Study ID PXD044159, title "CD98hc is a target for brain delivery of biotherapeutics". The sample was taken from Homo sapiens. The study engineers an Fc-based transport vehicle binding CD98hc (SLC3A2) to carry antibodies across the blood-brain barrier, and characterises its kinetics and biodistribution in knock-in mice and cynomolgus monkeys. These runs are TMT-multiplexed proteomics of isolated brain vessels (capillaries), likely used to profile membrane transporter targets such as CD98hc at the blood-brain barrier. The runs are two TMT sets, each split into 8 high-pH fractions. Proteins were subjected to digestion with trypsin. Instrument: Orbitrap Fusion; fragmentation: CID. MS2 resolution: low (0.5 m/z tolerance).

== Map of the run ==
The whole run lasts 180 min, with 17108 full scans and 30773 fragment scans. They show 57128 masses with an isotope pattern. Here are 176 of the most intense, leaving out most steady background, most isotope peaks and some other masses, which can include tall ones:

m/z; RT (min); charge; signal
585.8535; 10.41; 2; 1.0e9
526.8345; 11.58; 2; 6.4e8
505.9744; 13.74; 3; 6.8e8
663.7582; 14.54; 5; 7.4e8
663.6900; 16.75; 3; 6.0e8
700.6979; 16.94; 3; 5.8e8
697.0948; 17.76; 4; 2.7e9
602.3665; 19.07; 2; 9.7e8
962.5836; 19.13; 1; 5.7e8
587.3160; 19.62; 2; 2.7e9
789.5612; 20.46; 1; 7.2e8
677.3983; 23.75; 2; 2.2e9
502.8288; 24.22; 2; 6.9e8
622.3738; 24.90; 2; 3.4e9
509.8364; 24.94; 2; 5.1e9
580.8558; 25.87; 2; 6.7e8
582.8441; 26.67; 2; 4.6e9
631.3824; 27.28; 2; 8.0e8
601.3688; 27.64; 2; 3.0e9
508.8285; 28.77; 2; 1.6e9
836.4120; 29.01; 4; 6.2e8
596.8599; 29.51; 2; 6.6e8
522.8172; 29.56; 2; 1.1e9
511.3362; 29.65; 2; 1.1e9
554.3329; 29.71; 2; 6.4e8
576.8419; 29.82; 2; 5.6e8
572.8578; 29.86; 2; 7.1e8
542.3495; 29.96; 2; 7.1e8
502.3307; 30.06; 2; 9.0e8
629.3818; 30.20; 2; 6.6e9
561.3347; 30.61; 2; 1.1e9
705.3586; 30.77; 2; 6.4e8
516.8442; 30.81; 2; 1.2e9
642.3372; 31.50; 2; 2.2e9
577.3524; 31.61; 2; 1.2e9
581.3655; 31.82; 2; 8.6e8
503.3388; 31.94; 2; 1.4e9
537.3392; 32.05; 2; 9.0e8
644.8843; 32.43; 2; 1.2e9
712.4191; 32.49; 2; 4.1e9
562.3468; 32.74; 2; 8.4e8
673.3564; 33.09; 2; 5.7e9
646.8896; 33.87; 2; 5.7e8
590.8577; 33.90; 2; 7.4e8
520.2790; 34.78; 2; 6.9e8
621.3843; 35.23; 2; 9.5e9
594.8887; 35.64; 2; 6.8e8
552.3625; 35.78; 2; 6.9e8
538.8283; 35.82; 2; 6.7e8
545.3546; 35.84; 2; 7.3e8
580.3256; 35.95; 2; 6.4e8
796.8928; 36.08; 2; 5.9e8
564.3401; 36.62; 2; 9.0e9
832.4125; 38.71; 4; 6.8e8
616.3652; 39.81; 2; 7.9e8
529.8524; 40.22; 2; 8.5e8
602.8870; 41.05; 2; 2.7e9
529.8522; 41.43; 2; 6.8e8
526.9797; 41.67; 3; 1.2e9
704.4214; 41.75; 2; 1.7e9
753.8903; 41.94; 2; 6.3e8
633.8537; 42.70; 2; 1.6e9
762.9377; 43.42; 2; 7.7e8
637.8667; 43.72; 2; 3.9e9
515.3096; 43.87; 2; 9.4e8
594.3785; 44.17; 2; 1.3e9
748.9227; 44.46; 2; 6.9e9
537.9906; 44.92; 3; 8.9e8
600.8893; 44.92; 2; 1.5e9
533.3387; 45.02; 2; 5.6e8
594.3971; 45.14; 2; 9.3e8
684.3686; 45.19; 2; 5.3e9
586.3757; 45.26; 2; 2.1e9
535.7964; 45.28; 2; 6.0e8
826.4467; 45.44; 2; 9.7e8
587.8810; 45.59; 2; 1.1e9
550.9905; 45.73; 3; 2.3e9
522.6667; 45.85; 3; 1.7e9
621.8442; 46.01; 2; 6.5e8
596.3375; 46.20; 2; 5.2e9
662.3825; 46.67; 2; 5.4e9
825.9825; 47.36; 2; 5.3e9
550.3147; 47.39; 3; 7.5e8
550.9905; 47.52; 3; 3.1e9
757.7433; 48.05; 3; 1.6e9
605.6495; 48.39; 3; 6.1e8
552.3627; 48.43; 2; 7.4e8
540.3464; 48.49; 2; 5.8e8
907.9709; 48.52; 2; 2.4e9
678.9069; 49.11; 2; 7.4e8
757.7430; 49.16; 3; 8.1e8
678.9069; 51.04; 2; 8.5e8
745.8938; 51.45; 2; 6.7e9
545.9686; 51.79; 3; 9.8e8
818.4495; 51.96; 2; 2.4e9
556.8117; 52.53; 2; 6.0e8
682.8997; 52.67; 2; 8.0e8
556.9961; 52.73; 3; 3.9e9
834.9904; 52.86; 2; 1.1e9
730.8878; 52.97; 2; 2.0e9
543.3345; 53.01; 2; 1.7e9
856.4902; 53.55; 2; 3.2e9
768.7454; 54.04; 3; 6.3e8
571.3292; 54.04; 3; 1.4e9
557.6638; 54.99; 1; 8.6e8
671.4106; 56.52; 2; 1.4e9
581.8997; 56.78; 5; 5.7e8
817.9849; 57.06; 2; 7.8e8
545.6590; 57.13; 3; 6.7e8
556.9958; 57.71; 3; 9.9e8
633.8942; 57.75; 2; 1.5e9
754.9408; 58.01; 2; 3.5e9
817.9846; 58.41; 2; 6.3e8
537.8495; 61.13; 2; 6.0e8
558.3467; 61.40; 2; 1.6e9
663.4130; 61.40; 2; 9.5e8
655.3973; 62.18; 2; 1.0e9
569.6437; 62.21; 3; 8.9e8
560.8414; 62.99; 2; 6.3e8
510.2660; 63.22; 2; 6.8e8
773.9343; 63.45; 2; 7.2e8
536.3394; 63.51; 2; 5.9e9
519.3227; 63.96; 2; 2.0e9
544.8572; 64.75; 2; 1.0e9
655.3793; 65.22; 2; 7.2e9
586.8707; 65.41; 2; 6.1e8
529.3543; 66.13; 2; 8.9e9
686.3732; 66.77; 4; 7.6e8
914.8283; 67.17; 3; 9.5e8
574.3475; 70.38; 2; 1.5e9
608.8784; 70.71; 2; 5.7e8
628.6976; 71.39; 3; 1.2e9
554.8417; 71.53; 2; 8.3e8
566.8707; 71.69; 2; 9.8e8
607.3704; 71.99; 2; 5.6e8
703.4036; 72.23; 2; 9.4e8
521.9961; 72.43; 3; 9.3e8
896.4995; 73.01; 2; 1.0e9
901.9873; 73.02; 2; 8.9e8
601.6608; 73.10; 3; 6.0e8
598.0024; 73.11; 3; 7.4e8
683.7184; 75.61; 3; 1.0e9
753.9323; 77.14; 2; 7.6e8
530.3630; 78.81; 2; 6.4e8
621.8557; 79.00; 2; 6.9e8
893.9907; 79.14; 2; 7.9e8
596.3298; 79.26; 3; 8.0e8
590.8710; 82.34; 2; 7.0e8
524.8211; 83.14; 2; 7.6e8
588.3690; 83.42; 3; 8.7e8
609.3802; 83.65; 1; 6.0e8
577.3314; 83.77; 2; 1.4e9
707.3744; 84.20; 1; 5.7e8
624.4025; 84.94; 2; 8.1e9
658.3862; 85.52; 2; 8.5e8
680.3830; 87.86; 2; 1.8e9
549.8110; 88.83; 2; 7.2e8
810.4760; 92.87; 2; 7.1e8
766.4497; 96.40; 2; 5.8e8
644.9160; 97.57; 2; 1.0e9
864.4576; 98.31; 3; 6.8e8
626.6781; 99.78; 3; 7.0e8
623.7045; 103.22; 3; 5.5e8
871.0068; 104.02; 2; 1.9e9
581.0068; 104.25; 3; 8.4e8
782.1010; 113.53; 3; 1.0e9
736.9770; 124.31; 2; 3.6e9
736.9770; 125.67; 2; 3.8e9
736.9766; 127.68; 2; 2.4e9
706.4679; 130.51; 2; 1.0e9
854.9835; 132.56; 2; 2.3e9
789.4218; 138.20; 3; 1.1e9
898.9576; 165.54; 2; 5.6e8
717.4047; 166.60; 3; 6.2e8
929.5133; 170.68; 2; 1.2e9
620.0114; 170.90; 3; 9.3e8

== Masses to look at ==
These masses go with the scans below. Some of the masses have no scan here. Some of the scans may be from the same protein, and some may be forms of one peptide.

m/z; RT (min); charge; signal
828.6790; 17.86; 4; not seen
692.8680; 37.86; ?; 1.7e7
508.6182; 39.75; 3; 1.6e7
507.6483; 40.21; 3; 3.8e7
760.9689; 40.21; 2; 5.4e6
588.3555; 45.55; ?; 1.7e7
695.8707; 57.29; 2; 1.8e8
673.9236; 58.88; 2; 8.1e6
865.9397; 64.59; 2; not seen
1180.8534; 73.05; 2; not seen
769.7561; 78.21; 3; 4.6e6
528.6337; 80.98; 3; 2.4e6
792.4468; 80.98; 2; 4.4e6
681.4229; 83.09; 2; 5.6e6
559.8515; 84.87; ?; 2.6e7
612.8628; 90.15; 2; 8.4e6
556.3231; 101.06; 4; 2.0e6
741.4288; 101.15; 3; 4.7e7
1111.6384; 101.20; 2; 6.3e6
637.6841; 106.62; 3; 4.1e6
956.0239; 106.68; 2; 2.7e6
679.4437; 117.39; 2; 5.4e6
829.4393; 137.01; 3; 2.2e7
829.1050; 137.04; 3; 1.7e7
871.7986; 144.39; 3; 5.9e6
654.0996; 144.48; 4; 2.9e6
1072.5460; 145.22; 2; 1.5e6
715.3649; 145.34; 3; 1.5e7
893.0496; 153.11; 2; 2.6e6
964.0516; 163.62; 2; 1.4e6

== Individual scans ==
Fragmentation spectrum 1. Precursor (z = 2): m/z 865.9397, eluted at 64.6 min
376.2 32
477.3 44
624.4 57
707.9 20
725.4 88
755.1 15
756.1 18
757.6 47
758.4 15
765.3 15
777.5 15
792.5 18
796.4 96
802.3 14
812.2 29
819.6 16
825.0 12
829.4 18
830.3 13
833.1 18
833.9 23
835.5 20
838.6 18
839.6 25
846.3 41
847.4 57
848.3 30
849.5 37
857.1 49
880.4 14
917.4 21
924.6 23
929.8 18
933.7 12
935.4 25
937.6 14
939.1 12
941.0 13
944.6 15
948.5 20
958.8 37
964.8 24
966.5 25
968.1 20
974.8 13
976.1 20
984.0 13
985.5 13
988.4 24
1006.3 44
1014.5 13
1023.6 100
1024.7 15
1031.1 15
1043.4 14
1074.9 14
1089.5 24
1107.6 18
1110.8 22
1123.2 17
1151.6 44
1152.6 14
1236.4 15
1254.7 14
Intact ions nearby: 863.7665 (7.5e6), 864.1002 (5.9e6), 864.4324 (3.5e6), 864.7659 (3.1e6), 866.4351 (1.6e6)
Suggested sequence: FGSC(+57.02)QQGVAATFTK(+229.16) 0.99
Ion assignments:
- y1, 376.2
- y2, 477.3
- y3, 624.4
- y4, 725.4
- b7, 765.3
- y13 2+, 792.5
- y5, 796.4
- b8-H2O, 846.3
- y6-H2O, 849.5
- precursor-H2O 2+, 857.1
- b9-H2O, 917.4
- b9, 935.4
- y7-H2O, 948.5
- y7, 966.5
- b10-H2O, 988.4
- b10, 1006.3
- y8, 1023.6
- y8 M+1, 1024.7
- b11-H2O, 1089.5
- b11, 1107.6
- y9, 1151.6
- y9 M+1, 1152.6
- b12-H2O, 1236.4

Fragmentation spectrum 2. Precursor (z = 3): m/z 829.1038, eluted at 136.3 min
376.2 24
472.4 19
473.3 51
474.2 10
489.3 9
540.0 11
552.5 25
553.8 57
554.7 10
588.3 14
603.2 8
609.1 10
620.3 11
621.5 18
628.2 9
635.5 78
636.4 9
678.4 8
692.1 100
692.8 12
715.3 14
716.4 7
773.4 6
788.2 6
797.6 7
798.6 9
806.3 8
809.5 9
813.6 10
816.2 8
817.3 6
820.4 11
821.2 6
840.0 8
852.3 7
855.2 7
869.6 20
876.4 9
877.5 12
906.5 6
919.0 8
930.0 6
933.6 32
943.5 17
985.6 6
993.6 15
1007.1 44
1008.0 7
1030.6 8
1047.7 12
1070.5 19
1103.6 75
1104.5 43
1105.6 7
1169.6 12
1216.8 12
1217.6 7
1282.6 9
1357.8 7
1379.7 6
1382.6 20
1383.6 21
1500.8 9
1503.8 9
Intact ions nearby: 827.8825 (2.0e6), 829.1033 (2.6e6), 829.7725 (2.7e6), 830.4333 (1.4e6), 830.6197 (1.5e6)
Suggested sequence: (+229.16)-VLGFC(+57.02)HYYLPEEQFPK(+229.16) 0.99
Ion assignments:
- y1, 376.2
- b6 2+, 472.4
- y2, 473.3
- y2 M+1, 474.2
- y7 2+, 552.5
- b7 2+, 553.8
- y8 2+, 609.1
- y3, 620.3
- b8 2+, 635.5
- b9 2+, 692.1
- b5, 806.3
- b12 2+, 869.6
- y5, 877.5
- b13 2+, 933.6
- b6, 943.5
- b14 2+, 1007.1
- y15-NH3 2+ or y15-H2O 2+, 1070.5
- y7, 1103.6
- y7 M+1, 1104.5
- y8, 1216.8
- y8 M+1, 1217.6
- y9, 1379.7
- b9, 1382.6
- b9 M+1, 1383.6

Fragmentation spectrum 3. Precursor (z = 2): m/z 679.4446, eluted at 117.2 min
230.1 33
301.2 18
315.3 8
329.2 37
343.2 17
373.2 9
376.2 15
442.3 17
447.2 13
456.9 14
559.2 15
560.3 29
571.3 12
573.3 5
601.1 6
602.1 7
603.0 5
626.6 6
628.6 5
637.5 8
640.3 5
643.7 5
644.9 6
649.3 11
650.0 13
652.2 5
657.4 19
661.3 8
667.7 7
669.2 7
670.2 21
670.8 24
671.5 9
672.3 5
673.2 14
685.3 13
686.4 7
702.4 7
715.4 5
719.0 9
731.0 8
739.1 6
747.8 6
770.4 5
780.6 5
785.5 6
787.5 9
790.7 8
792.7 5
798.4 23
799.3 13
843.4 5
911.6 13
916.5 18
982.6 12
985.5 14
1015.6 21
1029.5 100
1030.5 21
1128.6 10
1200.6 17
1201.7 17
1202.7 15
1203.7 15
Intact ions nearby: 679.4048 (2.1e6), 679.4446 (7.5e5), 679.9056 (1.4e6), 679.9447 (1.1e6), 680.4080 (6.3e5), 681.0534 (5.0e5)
Suggested sequence: (+229.16)-LVENILAK(+229.16) 0.99
Ion assignments:
- a1, 315.3
- b1, 343.2
- y1, 376.2
- b2, 442.3
- y2, 447.2
- y3, 560.3
- b3, 571.3
- precursor-H2O 2+, 670.2
- b4, 685.3
- b4 M+1, 686.4
- y5, 787.5
- b5, 798.4
- b5 M+1, 799.3
- b6, 911.6
- y6, 916.5
- b7, 982.6
- y7, 1015.6

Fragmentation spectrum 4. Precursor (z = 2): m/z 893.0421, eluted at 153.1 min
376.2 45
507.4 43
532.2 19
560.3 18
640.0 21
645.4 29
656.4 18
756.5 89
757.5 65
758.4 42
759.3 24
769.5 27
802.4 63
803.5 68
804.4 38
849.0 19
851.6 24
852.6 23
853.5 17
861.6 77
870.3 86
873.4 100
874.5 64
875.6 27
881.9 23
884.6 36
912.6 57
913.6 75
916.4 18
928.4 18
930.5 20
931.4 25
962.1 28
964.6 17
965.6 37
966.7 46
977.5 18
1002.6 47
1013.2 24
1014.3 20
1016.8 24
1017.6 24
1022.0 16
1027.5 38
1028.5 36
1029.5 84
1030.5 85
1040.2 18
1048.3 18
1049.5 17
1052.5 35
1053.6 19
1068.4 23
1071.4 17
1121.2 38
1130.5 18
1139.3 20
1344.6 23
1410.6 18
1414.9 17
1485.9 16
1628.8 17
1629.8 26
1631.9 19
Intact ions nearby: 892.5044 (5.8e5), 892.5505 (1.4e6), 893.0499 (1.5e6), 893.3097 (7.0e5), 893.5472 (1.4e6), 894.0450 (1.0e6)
Suggested sequence: (+229.16)-AAC(+57.02)LLDGVPVALK(+229.16) 0.99
Ion assignments:
- y1, 376.2
- b3, 532.2
- y3, 560.3
- b4, 645.4
- y5, 756.5
- b6, 873.4
- b6 M+1, 874.5
- y7, 912.6
- b7, 930.5
- y8, 1027.5
- b8, 1029.5

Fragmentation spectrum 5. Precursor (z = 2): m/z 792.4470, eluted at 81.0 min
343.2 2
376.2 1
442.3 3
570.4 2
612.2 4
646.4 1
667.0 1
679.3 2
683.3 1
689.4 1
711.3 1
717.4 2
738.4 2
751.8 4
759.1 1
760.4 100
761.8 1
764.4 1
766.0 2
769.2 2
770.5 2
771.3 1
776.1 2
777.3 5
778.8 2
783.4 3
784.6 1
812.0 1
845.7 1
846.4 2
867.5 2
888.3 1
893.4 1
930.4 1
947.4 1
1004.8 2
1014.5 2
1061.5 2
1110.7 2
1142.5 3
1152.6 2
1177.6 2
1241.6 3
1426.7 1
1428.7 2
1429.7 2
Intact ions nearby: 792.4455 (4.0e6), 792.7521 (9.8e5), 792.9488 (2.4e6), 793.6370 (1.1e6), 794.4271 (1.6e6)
Suggested sequence: (+229.16)-LVQFETNM(+15.99)K(+229.16) 0.90
Ion assignments:
- b1, 343.2
- b2, 442.3
- b3, 570.4
- y8-H2O 2+, 612.2
- precursor-H2O 2+, 783.4
- b5, 846.4
- y7, 1142.5
- y8, 1241.6

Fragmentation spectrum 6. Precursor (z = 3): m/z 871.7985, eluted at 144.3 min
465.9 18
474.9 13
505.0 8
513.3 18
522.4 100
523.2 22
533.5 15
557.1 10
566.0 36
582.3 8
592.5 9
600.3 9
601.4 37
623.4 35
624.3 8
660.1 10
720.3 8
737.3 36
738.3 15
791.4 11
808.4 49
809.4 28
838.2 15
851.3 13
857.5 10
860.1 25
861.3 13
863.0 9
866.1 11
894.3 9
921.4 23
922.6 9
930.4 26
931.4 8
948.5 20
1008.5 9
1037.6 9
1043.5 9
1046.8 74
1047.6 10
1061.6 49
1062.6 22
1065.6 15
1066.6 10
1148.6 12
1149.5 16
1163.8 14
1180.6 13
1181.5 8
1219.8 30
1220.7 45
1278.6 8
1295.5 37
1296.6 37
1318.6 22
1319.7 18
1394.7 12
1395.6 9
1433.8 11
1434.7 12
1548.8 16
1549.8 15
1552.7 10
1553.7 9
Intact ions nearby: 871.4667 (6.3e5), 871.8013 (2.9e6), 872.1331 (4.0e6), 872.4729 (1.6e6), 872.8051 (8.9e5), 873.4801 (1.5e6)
Suggested sequence: (+229.16)-LGLSFNSISAVDN(+0.98)GSLANTPHLR 0.99
Ion assignments:
- b3, 513.3
- y4, 522.4
- y4 M+1, 523.2
- y10 2+, 533.5
- b4, 600.3
- y5, 623.4
- y5 M+1, 624.3
- b11 2+, 660.1
- y6-NH3, 720.3
- y6, 737.3
- y6 M+1, 738.3
- y7-NH3, 791.4
- y7, 808.4
- y7 M+1, 809.4
- y8, 921.4
- b7, 948.5
- y9, 1008.5
- b19-H2O 2+, 1037.6
- b8-H2O, 1043.5
- b19 2+, 1046.8
- b8, 1061.6
- b8 M+1, 1062.6
- y10, 1065.6
- y10 M+1, 1066.6
- b9, 1148.6
- b21 2+, 1163.8
- y11, 1180.6
- y11 M+1, 1181.5
- y12-NH3, 1278.6
- y12, 1295.5
- y12 M+1, 1296.6
- b11, 1318.6
- b11 M+1, 1319.7
- y13, 1394.7
- y13 M+1, 1395.6
- b12, 1433.8
- b12 M+1, 1434.7
- b13, 1548.8
- b13 M+1, 1549.8
- y15, 1552.7
- y15 M+1, 1553.7

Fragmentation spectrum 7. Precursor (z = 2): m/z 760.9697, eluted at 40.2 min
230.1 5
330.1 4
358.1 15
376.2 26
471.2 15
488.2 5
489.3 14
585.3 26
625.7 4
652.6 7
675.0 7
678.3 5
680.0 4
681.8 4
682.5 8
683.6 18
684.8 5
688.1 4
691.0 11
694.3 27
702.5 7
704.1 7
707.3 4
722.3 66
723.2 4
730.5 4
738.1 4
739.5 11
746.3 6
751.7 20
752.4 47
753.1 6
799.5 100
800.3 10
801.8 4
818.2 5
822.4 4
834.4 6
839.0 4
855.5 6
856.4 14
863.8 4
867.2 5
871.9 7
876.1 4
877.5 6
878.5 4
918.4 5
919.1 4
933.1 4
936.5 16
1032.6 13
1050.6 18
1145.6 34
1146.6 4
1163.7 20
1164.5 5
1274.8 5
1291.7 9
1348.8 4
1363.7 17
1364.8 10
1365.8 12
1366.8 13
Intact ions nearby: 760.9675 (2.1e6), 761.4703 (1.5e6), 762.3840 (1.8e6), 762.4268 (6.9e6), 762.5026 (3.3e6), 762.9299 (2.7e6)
Suggested sequence: (+229.16)-QLNHPNVIK(+229.16) 0.99
Ion assignments:
- a1, 330.1
- b1, 358.1
- y1, 376.2
- b2, 471.2
- y2, 489.3
- b3, 585.3
- a4, 694.3
- y4, 702.5
- b4, 722.3
- b4 M+1, 723.2
- precursor-H2O 2+, 752.4
- y5, 799.5
- y5 M+1, 800.3
- y6, 936.5
- b7, 1032.6
- y7, 1050.6
- b8, 1145.6
- y8, 1163.7
- y8 M+1, 1164.5

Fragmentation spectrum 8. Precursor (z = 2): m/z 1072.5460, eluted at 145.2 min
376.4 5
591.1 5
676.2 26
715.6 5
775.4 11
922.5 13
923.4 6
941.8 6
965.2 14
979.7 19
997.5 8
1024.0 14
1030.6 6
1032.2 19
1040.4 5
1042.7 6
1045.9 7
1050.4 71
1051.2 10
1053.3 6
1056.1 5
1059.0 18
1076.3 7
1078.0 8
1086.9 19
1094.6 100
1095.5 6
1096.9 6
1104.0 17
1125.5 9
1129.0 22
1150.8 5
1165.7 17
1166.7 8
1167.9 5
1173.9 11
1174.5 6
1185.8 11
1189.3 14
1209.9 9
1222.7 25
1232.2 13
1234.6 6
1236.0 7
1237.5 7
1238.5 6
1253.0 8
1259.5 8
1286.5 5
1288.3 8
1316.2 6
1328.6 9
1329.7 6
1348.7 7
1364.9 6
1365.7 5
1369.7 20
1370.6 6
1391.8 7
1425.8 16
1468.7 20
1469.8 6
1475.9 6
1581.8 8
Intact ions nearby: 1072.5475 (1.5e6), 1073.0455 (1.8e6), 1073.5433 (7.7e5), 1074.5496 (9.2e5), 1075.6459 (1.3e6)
Suggested sequence: DFHYIVFGAPGTYNWK(+229.16) 0.99
Ion assignments:
- y1, 376.4
- b5 or y3, 676.2
- b6, 775.4
- b7, 922.5
- b7 M+1, 923.4
- y14 2+, 941.8
- b8 or y6-H2O, 979.7
- y6, 997.5
- b9, 1050.4
- y7, 1094.6
- y7 M+1, 1095.5
- y8, 1165.7
- y8 M+1, 1166.7
- y9, 1222.7
- y10, 1369.7
- y10 M+1, 1370.6
- b13 or y11, 1468.7
- y12, 1581.8

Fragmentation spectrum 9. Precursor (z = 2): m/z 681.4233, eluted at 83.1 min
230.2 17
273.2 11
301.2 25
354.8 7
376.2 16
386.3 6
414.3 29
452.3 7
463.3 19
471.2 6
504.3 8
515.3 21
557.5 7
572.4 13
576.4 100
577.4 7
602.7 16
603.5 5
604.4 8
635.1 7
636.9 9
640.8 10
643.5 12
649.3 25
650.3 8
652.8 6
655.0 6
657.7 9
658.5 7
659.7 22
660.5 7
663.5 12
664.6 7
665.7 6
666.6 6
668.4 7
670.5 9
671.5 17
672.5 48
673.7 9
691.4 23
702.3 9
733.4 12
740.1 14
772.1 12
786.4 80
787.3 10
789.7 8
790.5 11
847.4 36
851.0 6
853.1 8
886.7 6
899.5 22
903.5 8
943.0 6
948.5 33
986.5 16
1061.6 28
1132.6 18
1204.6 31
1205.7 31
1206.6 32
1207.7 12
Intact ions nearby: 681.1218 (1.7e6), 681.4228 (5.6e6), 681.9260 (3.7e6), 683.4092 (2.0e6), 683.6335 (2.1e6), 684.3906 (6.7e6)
Suggested sequence: (+229.16)-ALTGVDLSK(+229.16) 0.99
Ion assignments:
- a1, 273.2
- b1, 301.2
- y1, 376.2
- a2, 386.3
- b2, 414.3
- y2, 463.3
- b3, 515.3
- b4, 572.4
- y3, 576.4
- y3 M+1, 577.4
- b5, 671.5
- precursor-H2O 2+, 672.5
- y4, 691.4
- b6, 786.4
- b6 M+1, 787.3
- y5, 790.5
- y6, 847.4
- b7, 899.5
- y7, 948.5
- b8, 986.5
- y8, 1061.6

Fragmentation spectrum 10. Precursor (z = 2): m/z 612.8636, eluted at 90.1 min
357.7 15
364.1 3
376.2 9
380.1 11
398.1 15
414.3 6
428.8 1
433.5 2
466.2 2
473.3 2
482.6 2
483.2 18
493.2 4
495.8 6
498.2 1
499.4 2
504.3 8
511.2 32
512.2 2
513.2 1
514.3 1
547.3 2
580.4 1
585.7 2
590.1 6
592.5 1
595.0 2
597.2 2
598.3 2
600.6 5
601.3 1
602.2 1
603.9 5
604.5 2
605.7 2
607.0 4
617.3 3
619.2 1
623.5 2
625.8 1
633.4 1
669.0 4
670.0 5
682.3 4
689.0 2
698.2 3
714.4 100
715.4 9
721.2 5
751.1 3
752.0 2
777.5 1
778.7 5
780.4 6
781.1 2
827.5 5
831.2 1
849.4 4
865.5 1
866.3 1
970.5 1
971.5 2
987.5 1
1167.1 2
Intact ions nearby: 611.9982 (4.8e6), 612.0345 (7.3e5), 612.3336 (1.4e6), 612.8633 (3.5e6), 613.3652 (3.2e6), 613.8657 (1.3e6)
Suggested sequence: FSYLPIQK(+229.16) 0.99
Ion assignments:
- y4 2+, 357.7
- y1, 376.2
- b3-H2O, 380.1
- b3, 398.1
- y5 2+, 414.3
- a4, 483.2
- b4-H2O, 493.2
- y6 2+, 495.8
- y2, 504.3
- b4, 511.2
- b4 M+1, 512.2
- precursor-H2O 2+, 603.9
- y3, 617.3
- y4, 714.4
- y4 M+1, 715.4
- b6, 721.2
- y5, 827.5
- b7, 849.4

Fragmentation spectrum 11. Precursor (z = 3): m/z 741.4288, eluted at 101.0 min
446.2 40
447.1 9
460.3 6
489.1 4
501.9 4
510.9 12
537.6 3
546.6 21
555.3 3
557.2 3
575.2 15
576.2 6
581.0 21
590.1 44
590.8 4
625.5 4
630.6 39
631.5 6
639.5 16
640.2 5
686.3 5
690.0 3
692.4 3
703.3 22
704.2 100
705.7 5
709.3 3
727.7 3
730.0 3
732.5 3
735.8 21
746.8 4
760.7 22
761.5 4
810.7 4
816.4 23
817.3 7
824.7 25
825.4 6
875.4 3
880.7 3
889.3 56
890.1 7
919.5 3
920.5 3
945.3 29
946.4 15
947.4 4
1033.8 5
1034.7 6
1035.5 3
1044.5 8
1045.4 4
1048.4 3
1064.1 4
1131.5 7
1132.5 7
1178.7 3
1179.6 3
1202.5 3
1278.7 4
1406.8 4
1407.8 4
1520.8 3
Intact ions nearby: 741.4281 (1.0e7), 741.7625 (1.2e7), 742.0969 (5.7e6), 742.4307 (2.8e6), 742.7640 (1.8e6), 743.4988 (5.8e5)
Suggested sequence: (+229.16)-LRPIPITASVEIQEPSSR 0.99
Ion assignments:
- y4, 446.2
- y4 M+1, 447.1
- b6 2+, 460.3
- b7 2+, 510.9
- b8 2+, 546.6
- y5, 575.2
- y5 M+1, 576.2
- b9-H2O 2+, 581.0
- b9 2+, 590.1
- b10-H2O 2+, 630.6
- b10 2+, 639.5
- y6-NH3, 686.3
- b4-NH3, 692.4
- y6, 703.3
- b11 2+, 704.2
- precursor-H2O 3+, 735.8
- b12 2+, 760.7
- y7, 816.4
- y7 M+1, 817.3
- b13 2+, 824.7
- b14 2+, 889.3
- b6, 919.5
- y8, 945.3
- y8 M+1, 946.4
- y9, 1044.5
- y9 M+1, 1045.4
- y10, 1131.5
- b9, 1178.7
- b11, 1406.8
- b11 M+1, 1407.8

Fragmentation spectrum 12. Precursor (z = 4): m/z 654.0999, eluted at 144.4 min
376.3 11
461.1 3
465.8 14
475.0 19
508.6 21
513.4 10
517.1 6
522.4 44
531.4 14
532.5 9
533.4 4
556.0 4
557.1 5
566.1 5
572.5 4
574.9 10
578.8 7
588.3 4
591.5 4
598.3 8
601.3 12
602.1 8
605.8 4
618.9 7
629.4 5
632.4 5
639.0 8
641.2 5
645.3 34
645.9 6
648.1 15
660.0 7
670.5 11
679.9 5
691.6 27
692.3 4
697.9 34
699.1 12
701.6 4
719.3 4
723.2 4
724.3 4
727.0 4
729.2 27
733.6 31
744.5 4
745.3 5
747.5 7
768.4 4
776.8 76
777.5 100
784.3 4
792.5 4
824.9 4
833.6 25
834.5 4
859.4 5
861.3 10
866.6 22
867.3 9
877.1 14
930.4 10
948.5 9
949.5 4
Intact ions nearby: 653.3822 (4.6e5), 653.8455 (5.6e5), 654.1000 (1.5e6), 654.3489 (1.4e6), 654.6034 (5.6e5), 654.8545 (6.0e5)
The same neutral mass as scan 6, at another charge and at about the same time. Recurring here: scan 6's b3, b7 and y4.
Suggested sequence: (+229.16)-LGLSFNSISAVDN(+0.98)GSLANTPHLR 0.90
Ion assignments:
- b3, 513.4
- y4, 522.4
- y13 2+, 697.9
- y14 2+, 733.6
- b5, 747.5
- y15 2+, 776.8
- y16 2+, 833.6
- y17 2+, 877.1
- b7, 948.5
- b7 M+1, 949.5

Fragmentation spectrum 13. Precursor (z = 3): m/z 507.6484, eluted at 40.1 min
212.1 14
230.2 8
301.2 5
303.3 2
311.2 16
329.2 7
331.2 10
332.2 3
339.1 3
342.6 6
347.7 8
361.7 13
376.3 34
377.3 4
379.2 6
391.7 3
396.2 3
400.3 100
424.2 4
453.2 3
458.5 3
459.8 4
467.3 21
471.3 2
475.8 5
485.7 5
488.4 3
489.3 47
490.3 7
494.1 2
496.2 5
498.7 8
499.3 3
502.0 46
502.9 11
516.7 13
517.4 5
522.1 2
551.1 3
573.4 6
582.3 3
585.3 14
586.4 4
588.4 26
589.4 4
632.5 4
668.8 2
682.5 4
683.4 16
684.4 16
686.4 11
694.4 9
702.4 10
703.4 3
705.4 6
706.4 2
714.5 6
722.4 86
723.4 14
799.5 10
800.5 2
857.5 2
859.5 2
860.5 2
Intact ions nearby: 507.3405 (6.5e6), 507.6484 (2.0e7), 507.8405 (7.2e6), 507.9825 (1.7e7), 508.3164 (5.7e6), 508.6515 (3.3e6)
The same neutral mass as scan 7, in a different charge state and at about the same time. The peaks in common include scan 7's b3, b4, y1, y2, y4 and y5.
Suggested sequence: (+229.16)-QLNHPNVIK(+229.16) 0.99
Ion assignments:
- b4 2+, 361.7
- y1, 376.3
- y1 M+1, 377.3
- y5 2+, 400.3
- b2-H2O, 453.2
- b6 2+, 467.3
- y2, 489.3
- y2 M+1, 490.3
- precursor-H2O 3+, 502.0
- b7 2+, 516.7
- b3, 585.3
- b3 M+1, 586.4
- y3, 588.4
- y3 M+1, 589.4
- y4, 702.4
- y4 M+1, 703.4
- b4, 722.4
- b4 M+1, 723.4
- y5, 799.5
- y5 M+1, 800.5

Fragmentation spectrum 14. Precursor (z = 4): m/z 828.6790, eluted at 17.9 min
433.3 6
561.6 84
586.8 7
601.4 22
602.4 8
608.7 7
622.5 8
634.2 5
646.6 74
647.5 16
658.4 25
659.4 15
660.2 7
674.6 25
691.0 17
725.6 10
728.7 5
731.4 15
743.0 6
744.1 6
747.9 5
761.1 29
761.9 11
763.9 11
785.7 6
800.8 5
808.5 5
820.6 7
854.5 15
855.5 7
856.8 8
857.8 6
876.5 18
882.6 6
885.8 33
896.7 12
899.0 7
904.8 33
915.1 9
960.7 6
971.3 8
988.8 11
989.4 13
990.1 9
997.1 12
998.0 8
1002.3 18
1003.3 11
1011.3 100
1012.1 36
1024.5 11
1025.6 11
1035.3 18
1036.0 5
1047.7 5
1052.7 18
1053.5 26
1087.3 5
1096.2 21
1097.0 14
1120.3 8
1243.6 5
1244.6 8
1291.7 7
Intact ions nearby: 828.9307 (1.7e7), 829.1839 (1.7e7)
Suggested sequence: unidentified

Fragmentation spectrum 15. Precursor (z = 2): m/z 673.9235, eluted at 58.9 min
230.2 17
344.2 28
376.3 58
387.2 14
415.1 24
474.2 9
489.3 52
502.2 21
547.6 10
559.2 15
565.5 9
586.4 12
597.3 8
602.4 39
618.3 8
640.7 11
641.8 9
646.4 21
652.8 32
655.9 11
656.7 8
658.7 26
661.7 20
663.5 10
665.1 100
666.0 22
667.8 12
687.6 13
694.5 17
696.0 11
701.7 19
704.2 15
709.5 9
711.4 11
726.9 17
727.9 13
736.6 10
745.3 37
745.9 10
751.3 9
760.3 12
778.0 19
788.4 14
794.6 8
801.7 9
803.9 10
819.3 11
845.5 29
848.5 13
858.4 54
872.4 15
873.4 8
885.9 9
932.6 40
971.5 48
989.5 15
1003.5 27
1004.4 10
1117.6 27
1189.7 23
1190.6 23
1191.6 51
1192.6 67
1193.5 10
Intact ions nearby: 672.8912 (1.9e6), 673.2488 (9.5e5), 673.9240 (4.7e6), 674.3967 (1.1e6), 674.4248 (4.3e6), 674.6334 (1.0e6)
Suggested sequence: (+229.16)-NASGSVILK(+229.16) 0.99
Ion assignments:
- b1, 344.2
- y1, 376.3
- a2, 387.2
- b2, 415.1
- a3, 474.2
- y2, 489.3
- b3, 502.2
- b4, 559.2
- y3, 602.4
- a5, 618.3
- b5, 646.4
- precursor-H2O 2+, 665.1
- b6, 745.3
- y5, 788.4
- y6, 845.5
- b7, 858.4
- y7, 932.6
- b8, 971.5
- y8, 1003.5
- y8 M+1, 1004.4

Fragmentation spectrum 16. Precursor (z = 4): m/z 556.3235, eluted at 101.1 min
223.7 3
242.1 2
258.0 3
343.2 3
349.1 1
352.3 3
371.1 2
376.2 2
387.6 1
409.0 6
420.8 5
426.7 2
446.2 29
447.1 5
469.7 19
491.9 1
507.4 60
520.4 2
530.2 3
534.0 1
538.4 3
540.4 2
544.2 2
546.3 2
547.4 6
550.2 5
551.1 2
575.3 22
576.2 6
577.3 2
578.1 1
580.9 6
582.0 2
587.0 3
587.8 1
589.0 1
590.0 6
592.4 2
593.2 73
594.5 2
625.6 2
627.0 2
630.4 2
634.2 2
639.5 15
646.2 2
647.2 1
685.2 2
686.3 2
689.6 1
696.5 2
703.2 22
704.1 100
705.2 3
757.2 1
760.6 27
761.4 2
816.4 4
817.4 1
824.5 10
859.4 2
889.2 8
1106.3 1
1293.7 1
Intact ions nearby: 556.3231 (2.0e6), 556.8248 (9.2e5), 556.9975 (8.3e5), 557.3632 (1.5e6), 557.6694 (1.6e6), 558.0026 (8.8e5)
Same neutral mass as scan 11, in a different charge state and at about the same time. Recurring here: scan 11's b11 2+, b12 2+, b13 2+, b14 2+, y4, y5, y6 and y7.
Suggested sequence: (+229.16)-LRPIPITASVEIQEPSSR 0.99
Ion assignments:
- y4 2+, 223.7
- b1, 343.2
- y6 2+, 352.3
- y4, 446.2
- y4 M+1, 447.1
- y5, 575.3
- y5 M+1, 576.2
- b9-H2O 2+, 580.9
- b9 2+, 590.0
- b10-H2O 2+, 630.4
- b10 2+, 639.5
- y6-NH3, 686.3
- y6, 703.2
- b11 2+, 704.1
- b12 2+, 760.6
- y7, 816.4
- y7 M+1, 817.4
- b13 2+, 824.5
- b14 2+, 889.2

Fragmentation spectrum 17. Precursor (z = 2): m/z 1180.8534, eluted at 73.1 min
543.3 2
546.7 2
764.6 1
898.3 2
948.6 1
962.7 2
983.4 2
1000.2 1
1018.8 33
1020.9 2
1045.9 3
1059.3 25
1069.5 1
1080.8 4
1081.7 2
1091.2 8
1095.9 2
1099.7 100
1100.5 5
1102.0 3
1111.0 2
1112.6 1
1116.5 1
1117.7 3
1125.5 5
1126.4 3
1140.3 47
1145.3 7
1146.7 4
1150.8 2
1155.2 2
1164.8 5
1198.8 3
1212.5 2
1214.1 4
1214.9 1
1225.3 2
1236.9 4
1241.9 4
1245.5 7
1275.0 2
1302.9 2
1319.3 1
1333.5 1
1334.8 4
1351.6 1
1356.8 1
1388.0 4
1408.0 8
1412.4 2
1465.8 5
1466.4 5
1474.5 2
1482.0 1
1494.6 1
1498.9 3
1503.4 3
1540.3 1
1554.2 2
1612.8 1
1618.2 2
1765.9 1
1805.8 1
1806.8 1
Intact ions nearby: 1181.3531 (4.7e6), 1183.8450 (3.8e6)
Suggested sequence: none found

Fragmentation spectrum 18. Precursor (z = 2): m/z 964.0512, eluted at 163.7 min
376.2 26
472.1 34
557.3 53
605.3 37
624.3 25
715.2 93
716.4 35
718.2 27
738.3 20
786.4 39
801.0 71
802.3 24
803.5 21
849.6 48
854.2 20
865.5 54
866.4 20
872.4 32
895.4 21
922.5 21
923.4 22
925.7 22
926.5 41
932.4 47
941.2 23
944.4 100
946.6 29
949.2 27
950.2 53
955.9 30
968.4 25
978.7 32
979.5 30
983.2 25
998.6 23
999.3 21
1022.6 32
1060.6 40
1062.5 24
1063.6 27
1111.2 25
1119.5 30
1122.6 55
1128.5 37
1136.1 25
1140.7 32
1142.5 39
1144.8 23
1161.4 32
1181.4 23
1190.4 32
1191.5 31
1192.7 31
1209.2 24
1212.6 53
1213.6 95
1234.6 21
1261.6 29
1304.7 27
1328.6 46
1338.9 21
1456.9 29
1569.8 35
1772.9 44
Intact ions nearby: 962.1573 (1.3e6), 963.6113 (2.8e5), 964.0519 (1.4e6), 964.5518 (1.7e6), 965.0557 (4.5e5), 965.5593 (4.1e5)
Suggested sequence: (+229.16)-EIQDAYLQLFTK(+229.16) 0.99
Ion assignments:
- y1, 376.2
- b2, 472.1
- y3, 624.3
- b4, 715.2
- b4 M+1, 716.4
- b5, 786.4
- y5, 865.5
- y5 M+1, 866.4
- b6, 949.2
- y6, 978.7
- b7, 1062.5
- b8, 1190.4
- b8 M+1, 1191.5
- y8, 1212.6

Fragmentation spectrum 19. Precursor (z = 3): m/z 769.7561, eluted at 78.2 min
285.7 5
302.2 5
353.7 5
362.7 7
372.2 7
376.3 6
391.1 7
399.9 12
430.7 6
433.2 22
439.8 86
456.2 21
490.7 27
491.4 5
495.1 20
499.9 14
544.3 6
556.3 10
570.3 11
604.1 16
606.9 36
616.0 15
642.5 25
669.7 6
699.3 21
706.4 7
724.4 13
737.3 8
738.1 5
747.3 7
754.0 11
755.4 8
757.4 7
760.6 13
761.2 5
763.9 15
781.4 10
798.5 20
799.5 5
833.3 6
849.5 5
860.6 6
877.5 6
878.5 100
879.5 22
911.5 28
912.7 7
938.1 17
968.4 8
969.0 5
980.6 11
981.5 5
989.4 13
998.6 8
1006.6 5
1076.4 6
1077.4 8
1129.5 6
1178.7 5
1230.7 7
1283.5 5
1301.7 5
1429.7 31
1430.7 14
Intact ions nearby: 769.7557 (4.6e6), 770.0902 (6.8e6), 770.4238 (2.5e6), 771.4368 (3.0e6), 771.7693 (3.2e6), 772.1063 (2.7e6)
Suggested sequence: (+229.16)-AAPTEVLSMTAQPGPGHGK(+229.16) 0.99
Ion assignments:
- y5 2+, 362.7
- b2, 372.2
- y1, 376.3
- b6 2+, 399.9
- y2, 433.2
- y7 2+, 439.8
- b7 2+, 456.2
- b8 2+, 499.9
- b9-H2O 2+, 556.3
- y3 or b4, 570.3
- b10-H2O 2+, 606.9
- b10 2+, 616.0
- b11-H2O 2+, 642.5
- b5 or y12 2+, 699.3
- y5, 724.4
- y13 2+, 755.4
- y6, 781.4
- b6, 798.5
- b6 M+1, 799.5
- y7, 878.5
- y7 M+1, 879.5
- b7, 911.5
- b7 M+1, 912.7
- b17 2+, 938.1
- y17 2+, 969.0
- b8-H2O, 980.6
- b8-H2O M+1, 981.5
- y8-NH3, 989.4
- b8, 998.6
- y8, 1006.6
- b9, 1129.5
- y10, 1178.7
- b10, 1230.7
- b11, 1301.7
- b12, 1429.7
- b12 M+1, 1430.7

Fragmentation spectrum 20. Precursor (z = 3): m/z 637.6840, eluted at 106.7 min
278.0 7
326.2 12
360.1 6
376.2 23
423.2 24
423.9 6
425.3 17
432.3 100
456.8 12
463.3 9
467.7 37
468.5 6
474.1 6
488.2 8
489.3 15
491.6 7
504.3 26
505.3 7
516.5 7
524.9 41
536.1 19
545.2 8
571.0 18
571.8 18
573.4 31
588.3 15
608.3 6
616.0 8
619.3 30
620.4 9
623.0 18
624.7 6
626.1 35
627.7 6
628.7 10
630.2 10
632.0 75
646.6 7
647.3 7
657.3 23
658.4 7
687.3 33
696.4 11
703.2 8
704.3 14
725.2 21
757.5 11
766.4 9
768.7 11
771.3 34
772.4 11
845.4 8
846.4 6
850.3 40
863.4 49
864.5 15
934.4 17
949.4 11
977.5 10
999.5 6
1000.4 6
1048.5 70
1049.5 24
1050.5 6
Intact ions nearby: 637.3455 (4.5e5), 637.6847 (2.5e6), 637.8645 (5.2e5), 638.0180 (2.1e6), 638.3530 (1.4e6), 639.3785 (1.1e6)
Suggested sequence: (+229.16)-VQSINYNPFDQK(+229.16) 0.99
Ion assignments:
- y1, 376.2
- y5 2+, 432.3
- b6 2+, 467.7
- y6 2+, 489.3
- y2, 504.3
- y2 M+1, 505.3
- b7 2+, 524.9
- y7 2+, 571.0
- b8 2+, 573.4
- y3, 619.3
- y3 M+1, 620.4
- y8 2+, 627.7
- precursor-H2O 3+, 632.0
- b4, 657.3
- b4 M+1, 658.4
- b10 2+, 704.3
- y4, 766.4
- b5, 771.3
- b5 M+1, 772.4
- y5-H2O, 845.4
- y5, 863.4
- y5 M+1, 864.5
- b6, 934.4
- y6, 977.5
- b7, 1048.5
- b7 M+1, 1049.5

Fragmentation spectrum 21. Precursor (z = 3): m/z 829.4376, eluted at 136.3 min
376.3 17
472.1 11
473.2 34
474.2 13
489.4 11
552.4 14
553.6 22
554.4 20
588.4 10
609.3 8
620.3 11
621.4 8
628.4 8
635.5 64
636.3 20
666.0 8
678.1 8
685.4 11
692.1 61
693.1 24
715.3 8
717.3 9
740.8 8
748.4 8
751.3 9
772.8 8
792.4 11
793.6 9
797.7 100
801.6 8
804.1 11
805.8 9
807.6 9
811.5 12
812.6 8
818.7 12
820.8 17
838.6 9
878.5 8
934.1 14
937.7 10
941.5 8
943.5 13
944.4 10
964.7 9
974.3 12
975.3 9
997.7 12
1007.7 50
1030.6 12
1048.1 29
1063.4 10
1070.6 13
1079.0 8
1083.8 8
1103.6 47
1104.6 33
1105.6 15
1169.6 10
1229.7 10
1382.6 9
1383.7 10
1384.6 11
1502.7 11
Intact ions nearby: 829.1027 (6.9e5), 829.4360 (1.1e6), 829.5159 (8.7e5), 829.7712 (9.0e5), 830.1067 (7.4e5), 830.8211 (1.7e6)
Suggested sequence: (+229.16)-VLGFC(+57.02)HYYLPEEQFPK(+229.16) selected as M+1 0.70; none of these 0.30
Ion assignments:
- y1, 376.3
- y2, 473.2
- y2 M+1, 474.2
- y7 2+, 552.4
- y8 2+, 609.3
- y3, 620.3
- b4-H2O, 628.4
- b8 2+, 635.5
- b9 2+, 692.1
- b10 2+, 740.8
- y4, 748.4
- b6, 943.5
- b6 M+1, 944.4
- y15 2+, 1079.0
- y7, 1103.6
- y7 M+1, 1104.6
- b9, 1382.6
- b9 M+1, 1383.7

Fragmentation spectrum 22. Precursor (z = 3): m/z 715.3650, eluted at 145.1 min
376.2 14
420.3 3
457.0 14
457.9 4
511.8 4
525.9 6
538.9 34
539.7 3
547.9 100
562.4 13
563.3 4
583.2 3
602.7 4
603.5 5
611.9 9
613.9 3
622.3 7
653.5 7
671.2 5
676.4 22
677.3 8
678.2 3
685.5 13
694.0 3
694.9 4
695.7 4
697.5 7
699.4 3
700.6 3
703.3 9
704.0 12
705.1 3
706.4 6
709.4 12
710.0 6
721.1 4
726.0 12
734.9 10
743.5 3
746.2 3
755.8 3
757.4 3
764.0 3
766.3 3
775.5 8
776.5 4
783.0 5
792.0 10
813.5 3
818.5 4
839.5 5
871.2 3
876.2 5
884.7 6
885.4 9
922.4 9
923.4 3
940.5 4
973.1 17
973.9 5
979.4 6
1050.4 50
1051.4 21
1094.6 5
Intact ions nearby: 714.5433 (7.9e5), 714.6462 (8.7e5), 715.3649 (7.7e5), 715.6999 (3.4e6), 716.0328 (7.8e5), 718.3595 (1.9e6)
Same neutral mass as scan 8, in a different charge state and at about the same time. The peaks in common include scan 8's b6, b7, b9, y1 and y7.
Suggested sequence: DFHYIVFGAPGTYNWK(+229.16) 0.99
Ion assignments:
- y1, 376.2
- b9 2+, 525.9
- y7 2+, 547.9
- y2, 562.4
- y9 2+, 611.9
- y3 or b5, 676.4
- y10 2+, 685.5
- precursor-H2O 3+, 709.4
- b13-H2O 2+ or y11-H2O 2+, 726.0
- y11 2+ or b13 2+, 734.9
- b6, 775.5
- b6 M+1, 776.5
- y4, 839.5
- b15 2+, 885.4
- b7, 922.4
- y5, 940.5
- b8, 979.4
- b9, 1050.4
- b9 M+1, 1051.4
- y7, 1094.6

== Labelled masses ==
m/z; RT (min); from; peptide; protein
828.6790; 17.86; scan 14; unknown; -
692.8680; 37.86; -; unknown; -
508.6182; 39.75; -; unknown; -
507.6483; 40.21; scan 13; (+229.16)-QLNHPNVIK(+229.16); NEK7
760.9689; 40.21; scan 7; (+229.16)-QLNHPNVIK(+229.16); NEK7
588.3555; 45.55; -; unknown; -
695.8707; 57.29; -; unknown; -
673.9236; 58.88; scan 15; (+229.16)-NASGSVILK(+229.16); MPP2
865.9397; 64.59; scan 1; FGSC(+57.02)QQGVAATFTK(+229.16); ITGA6
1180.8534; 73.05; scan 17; unknown; -
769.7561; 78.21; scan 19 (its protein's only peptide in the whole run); (+229.16)-AAPTEVLSMTAQPGPGHGK(+229.16); PIP5K1C (rests on one peptide)
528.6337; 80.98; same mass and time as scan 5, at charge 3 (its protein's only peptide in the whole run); (+229.16)-LVQFETNM(+15.99)K(+229.16); MTARC2 (rests on one peptide)
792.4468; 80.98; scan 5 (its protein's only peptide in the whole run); (+229.16)-LVQFETNM(+15.99)K(+229.16); MTARC2 (rests on one peptide)
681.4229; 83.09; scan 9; (+229.16)-ALTGVDLSK(+229.16); FLOT2
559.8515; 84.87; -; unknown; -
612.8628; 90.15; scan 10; FSYLPIQK(+229.16); ITGA6
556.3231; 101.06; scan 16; (+229.16)-LRPIPITASVEIQEPSSR; ITGA6
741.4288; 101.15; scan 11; (+229.16)-LRPIPITASVEIQEPSSR; ITGA6
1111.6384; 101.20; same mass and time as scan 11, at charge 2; (+229.16)-LRPIPITASVEIQEPSSR; ITGA6
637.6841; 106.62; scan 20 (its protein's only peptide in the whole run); (+229.16)-VQSINYNPFDQK(+229.16); OLFM4 (rests on one peptide)
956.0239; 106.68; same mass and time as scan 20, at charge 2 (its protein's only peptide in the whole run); (+229.16)-VQSINYNPFDQK(+229.16); OLFM4 (rests on one peptide)
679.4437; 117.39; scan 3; (+229.16)-LVENILAK(+229.16); PREX1
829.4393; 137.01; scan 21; (+229.16)-VLGFC(+57.02)HYYLPEEQFPK(+229.16) selected as M+1 (uncertain); ATP1A3, if the peptide is right
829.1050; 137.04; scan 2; (+229.16)-VLGFC(+57.02)HYYLPEEQFPK(+229.16); ATP1A3
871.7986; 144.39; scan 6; (+229.16)-LGLSFNSISAVDN(+0.98)GSLANTPHLR; DCN
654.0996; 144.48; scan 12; (+229.16)-LGLSFNSISAVDN(+0.98)GSLANTPHLR; DCN
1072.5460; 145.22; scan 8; DFHYIVFGAPGTYNWK(+229.16); ITGA6
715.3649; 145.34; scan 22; DFHYIVFGAPGTYNWK(+229.16); ITGA6
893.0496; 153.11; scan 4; (+229.16)-AAC(+57.02)LLDGVPVALK(+229.16); NEK7
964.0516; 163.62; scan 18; (+229.16)-EIQDAYLQLFTK(+229.16); PREX1

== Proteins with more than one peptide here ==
- Scans 1, 8, 10, 11, 16 and 22: 4 peptides of Integrin alpha-6 (ITGA6, P23229). These scans cover residues 185-214, 616-633 and 691-698 of its 1130 residues.
- Scans 3 and 18: 2 peptides of Phosphatidylinositol 3,4,5-trisphosphate-dependent Rac exchanger 1 protein (PREX1, Q8TCU6). These scans cover residues 617-624 and 1074-1085 of its 1659 residues.
- Scans 4, 7 and 13: 2 peptides of Serine/threonine-protein kinase Nek7 (NEK7, Q8TDX7). These scans cover residues 51-63 and 88-96 of its 302 residues.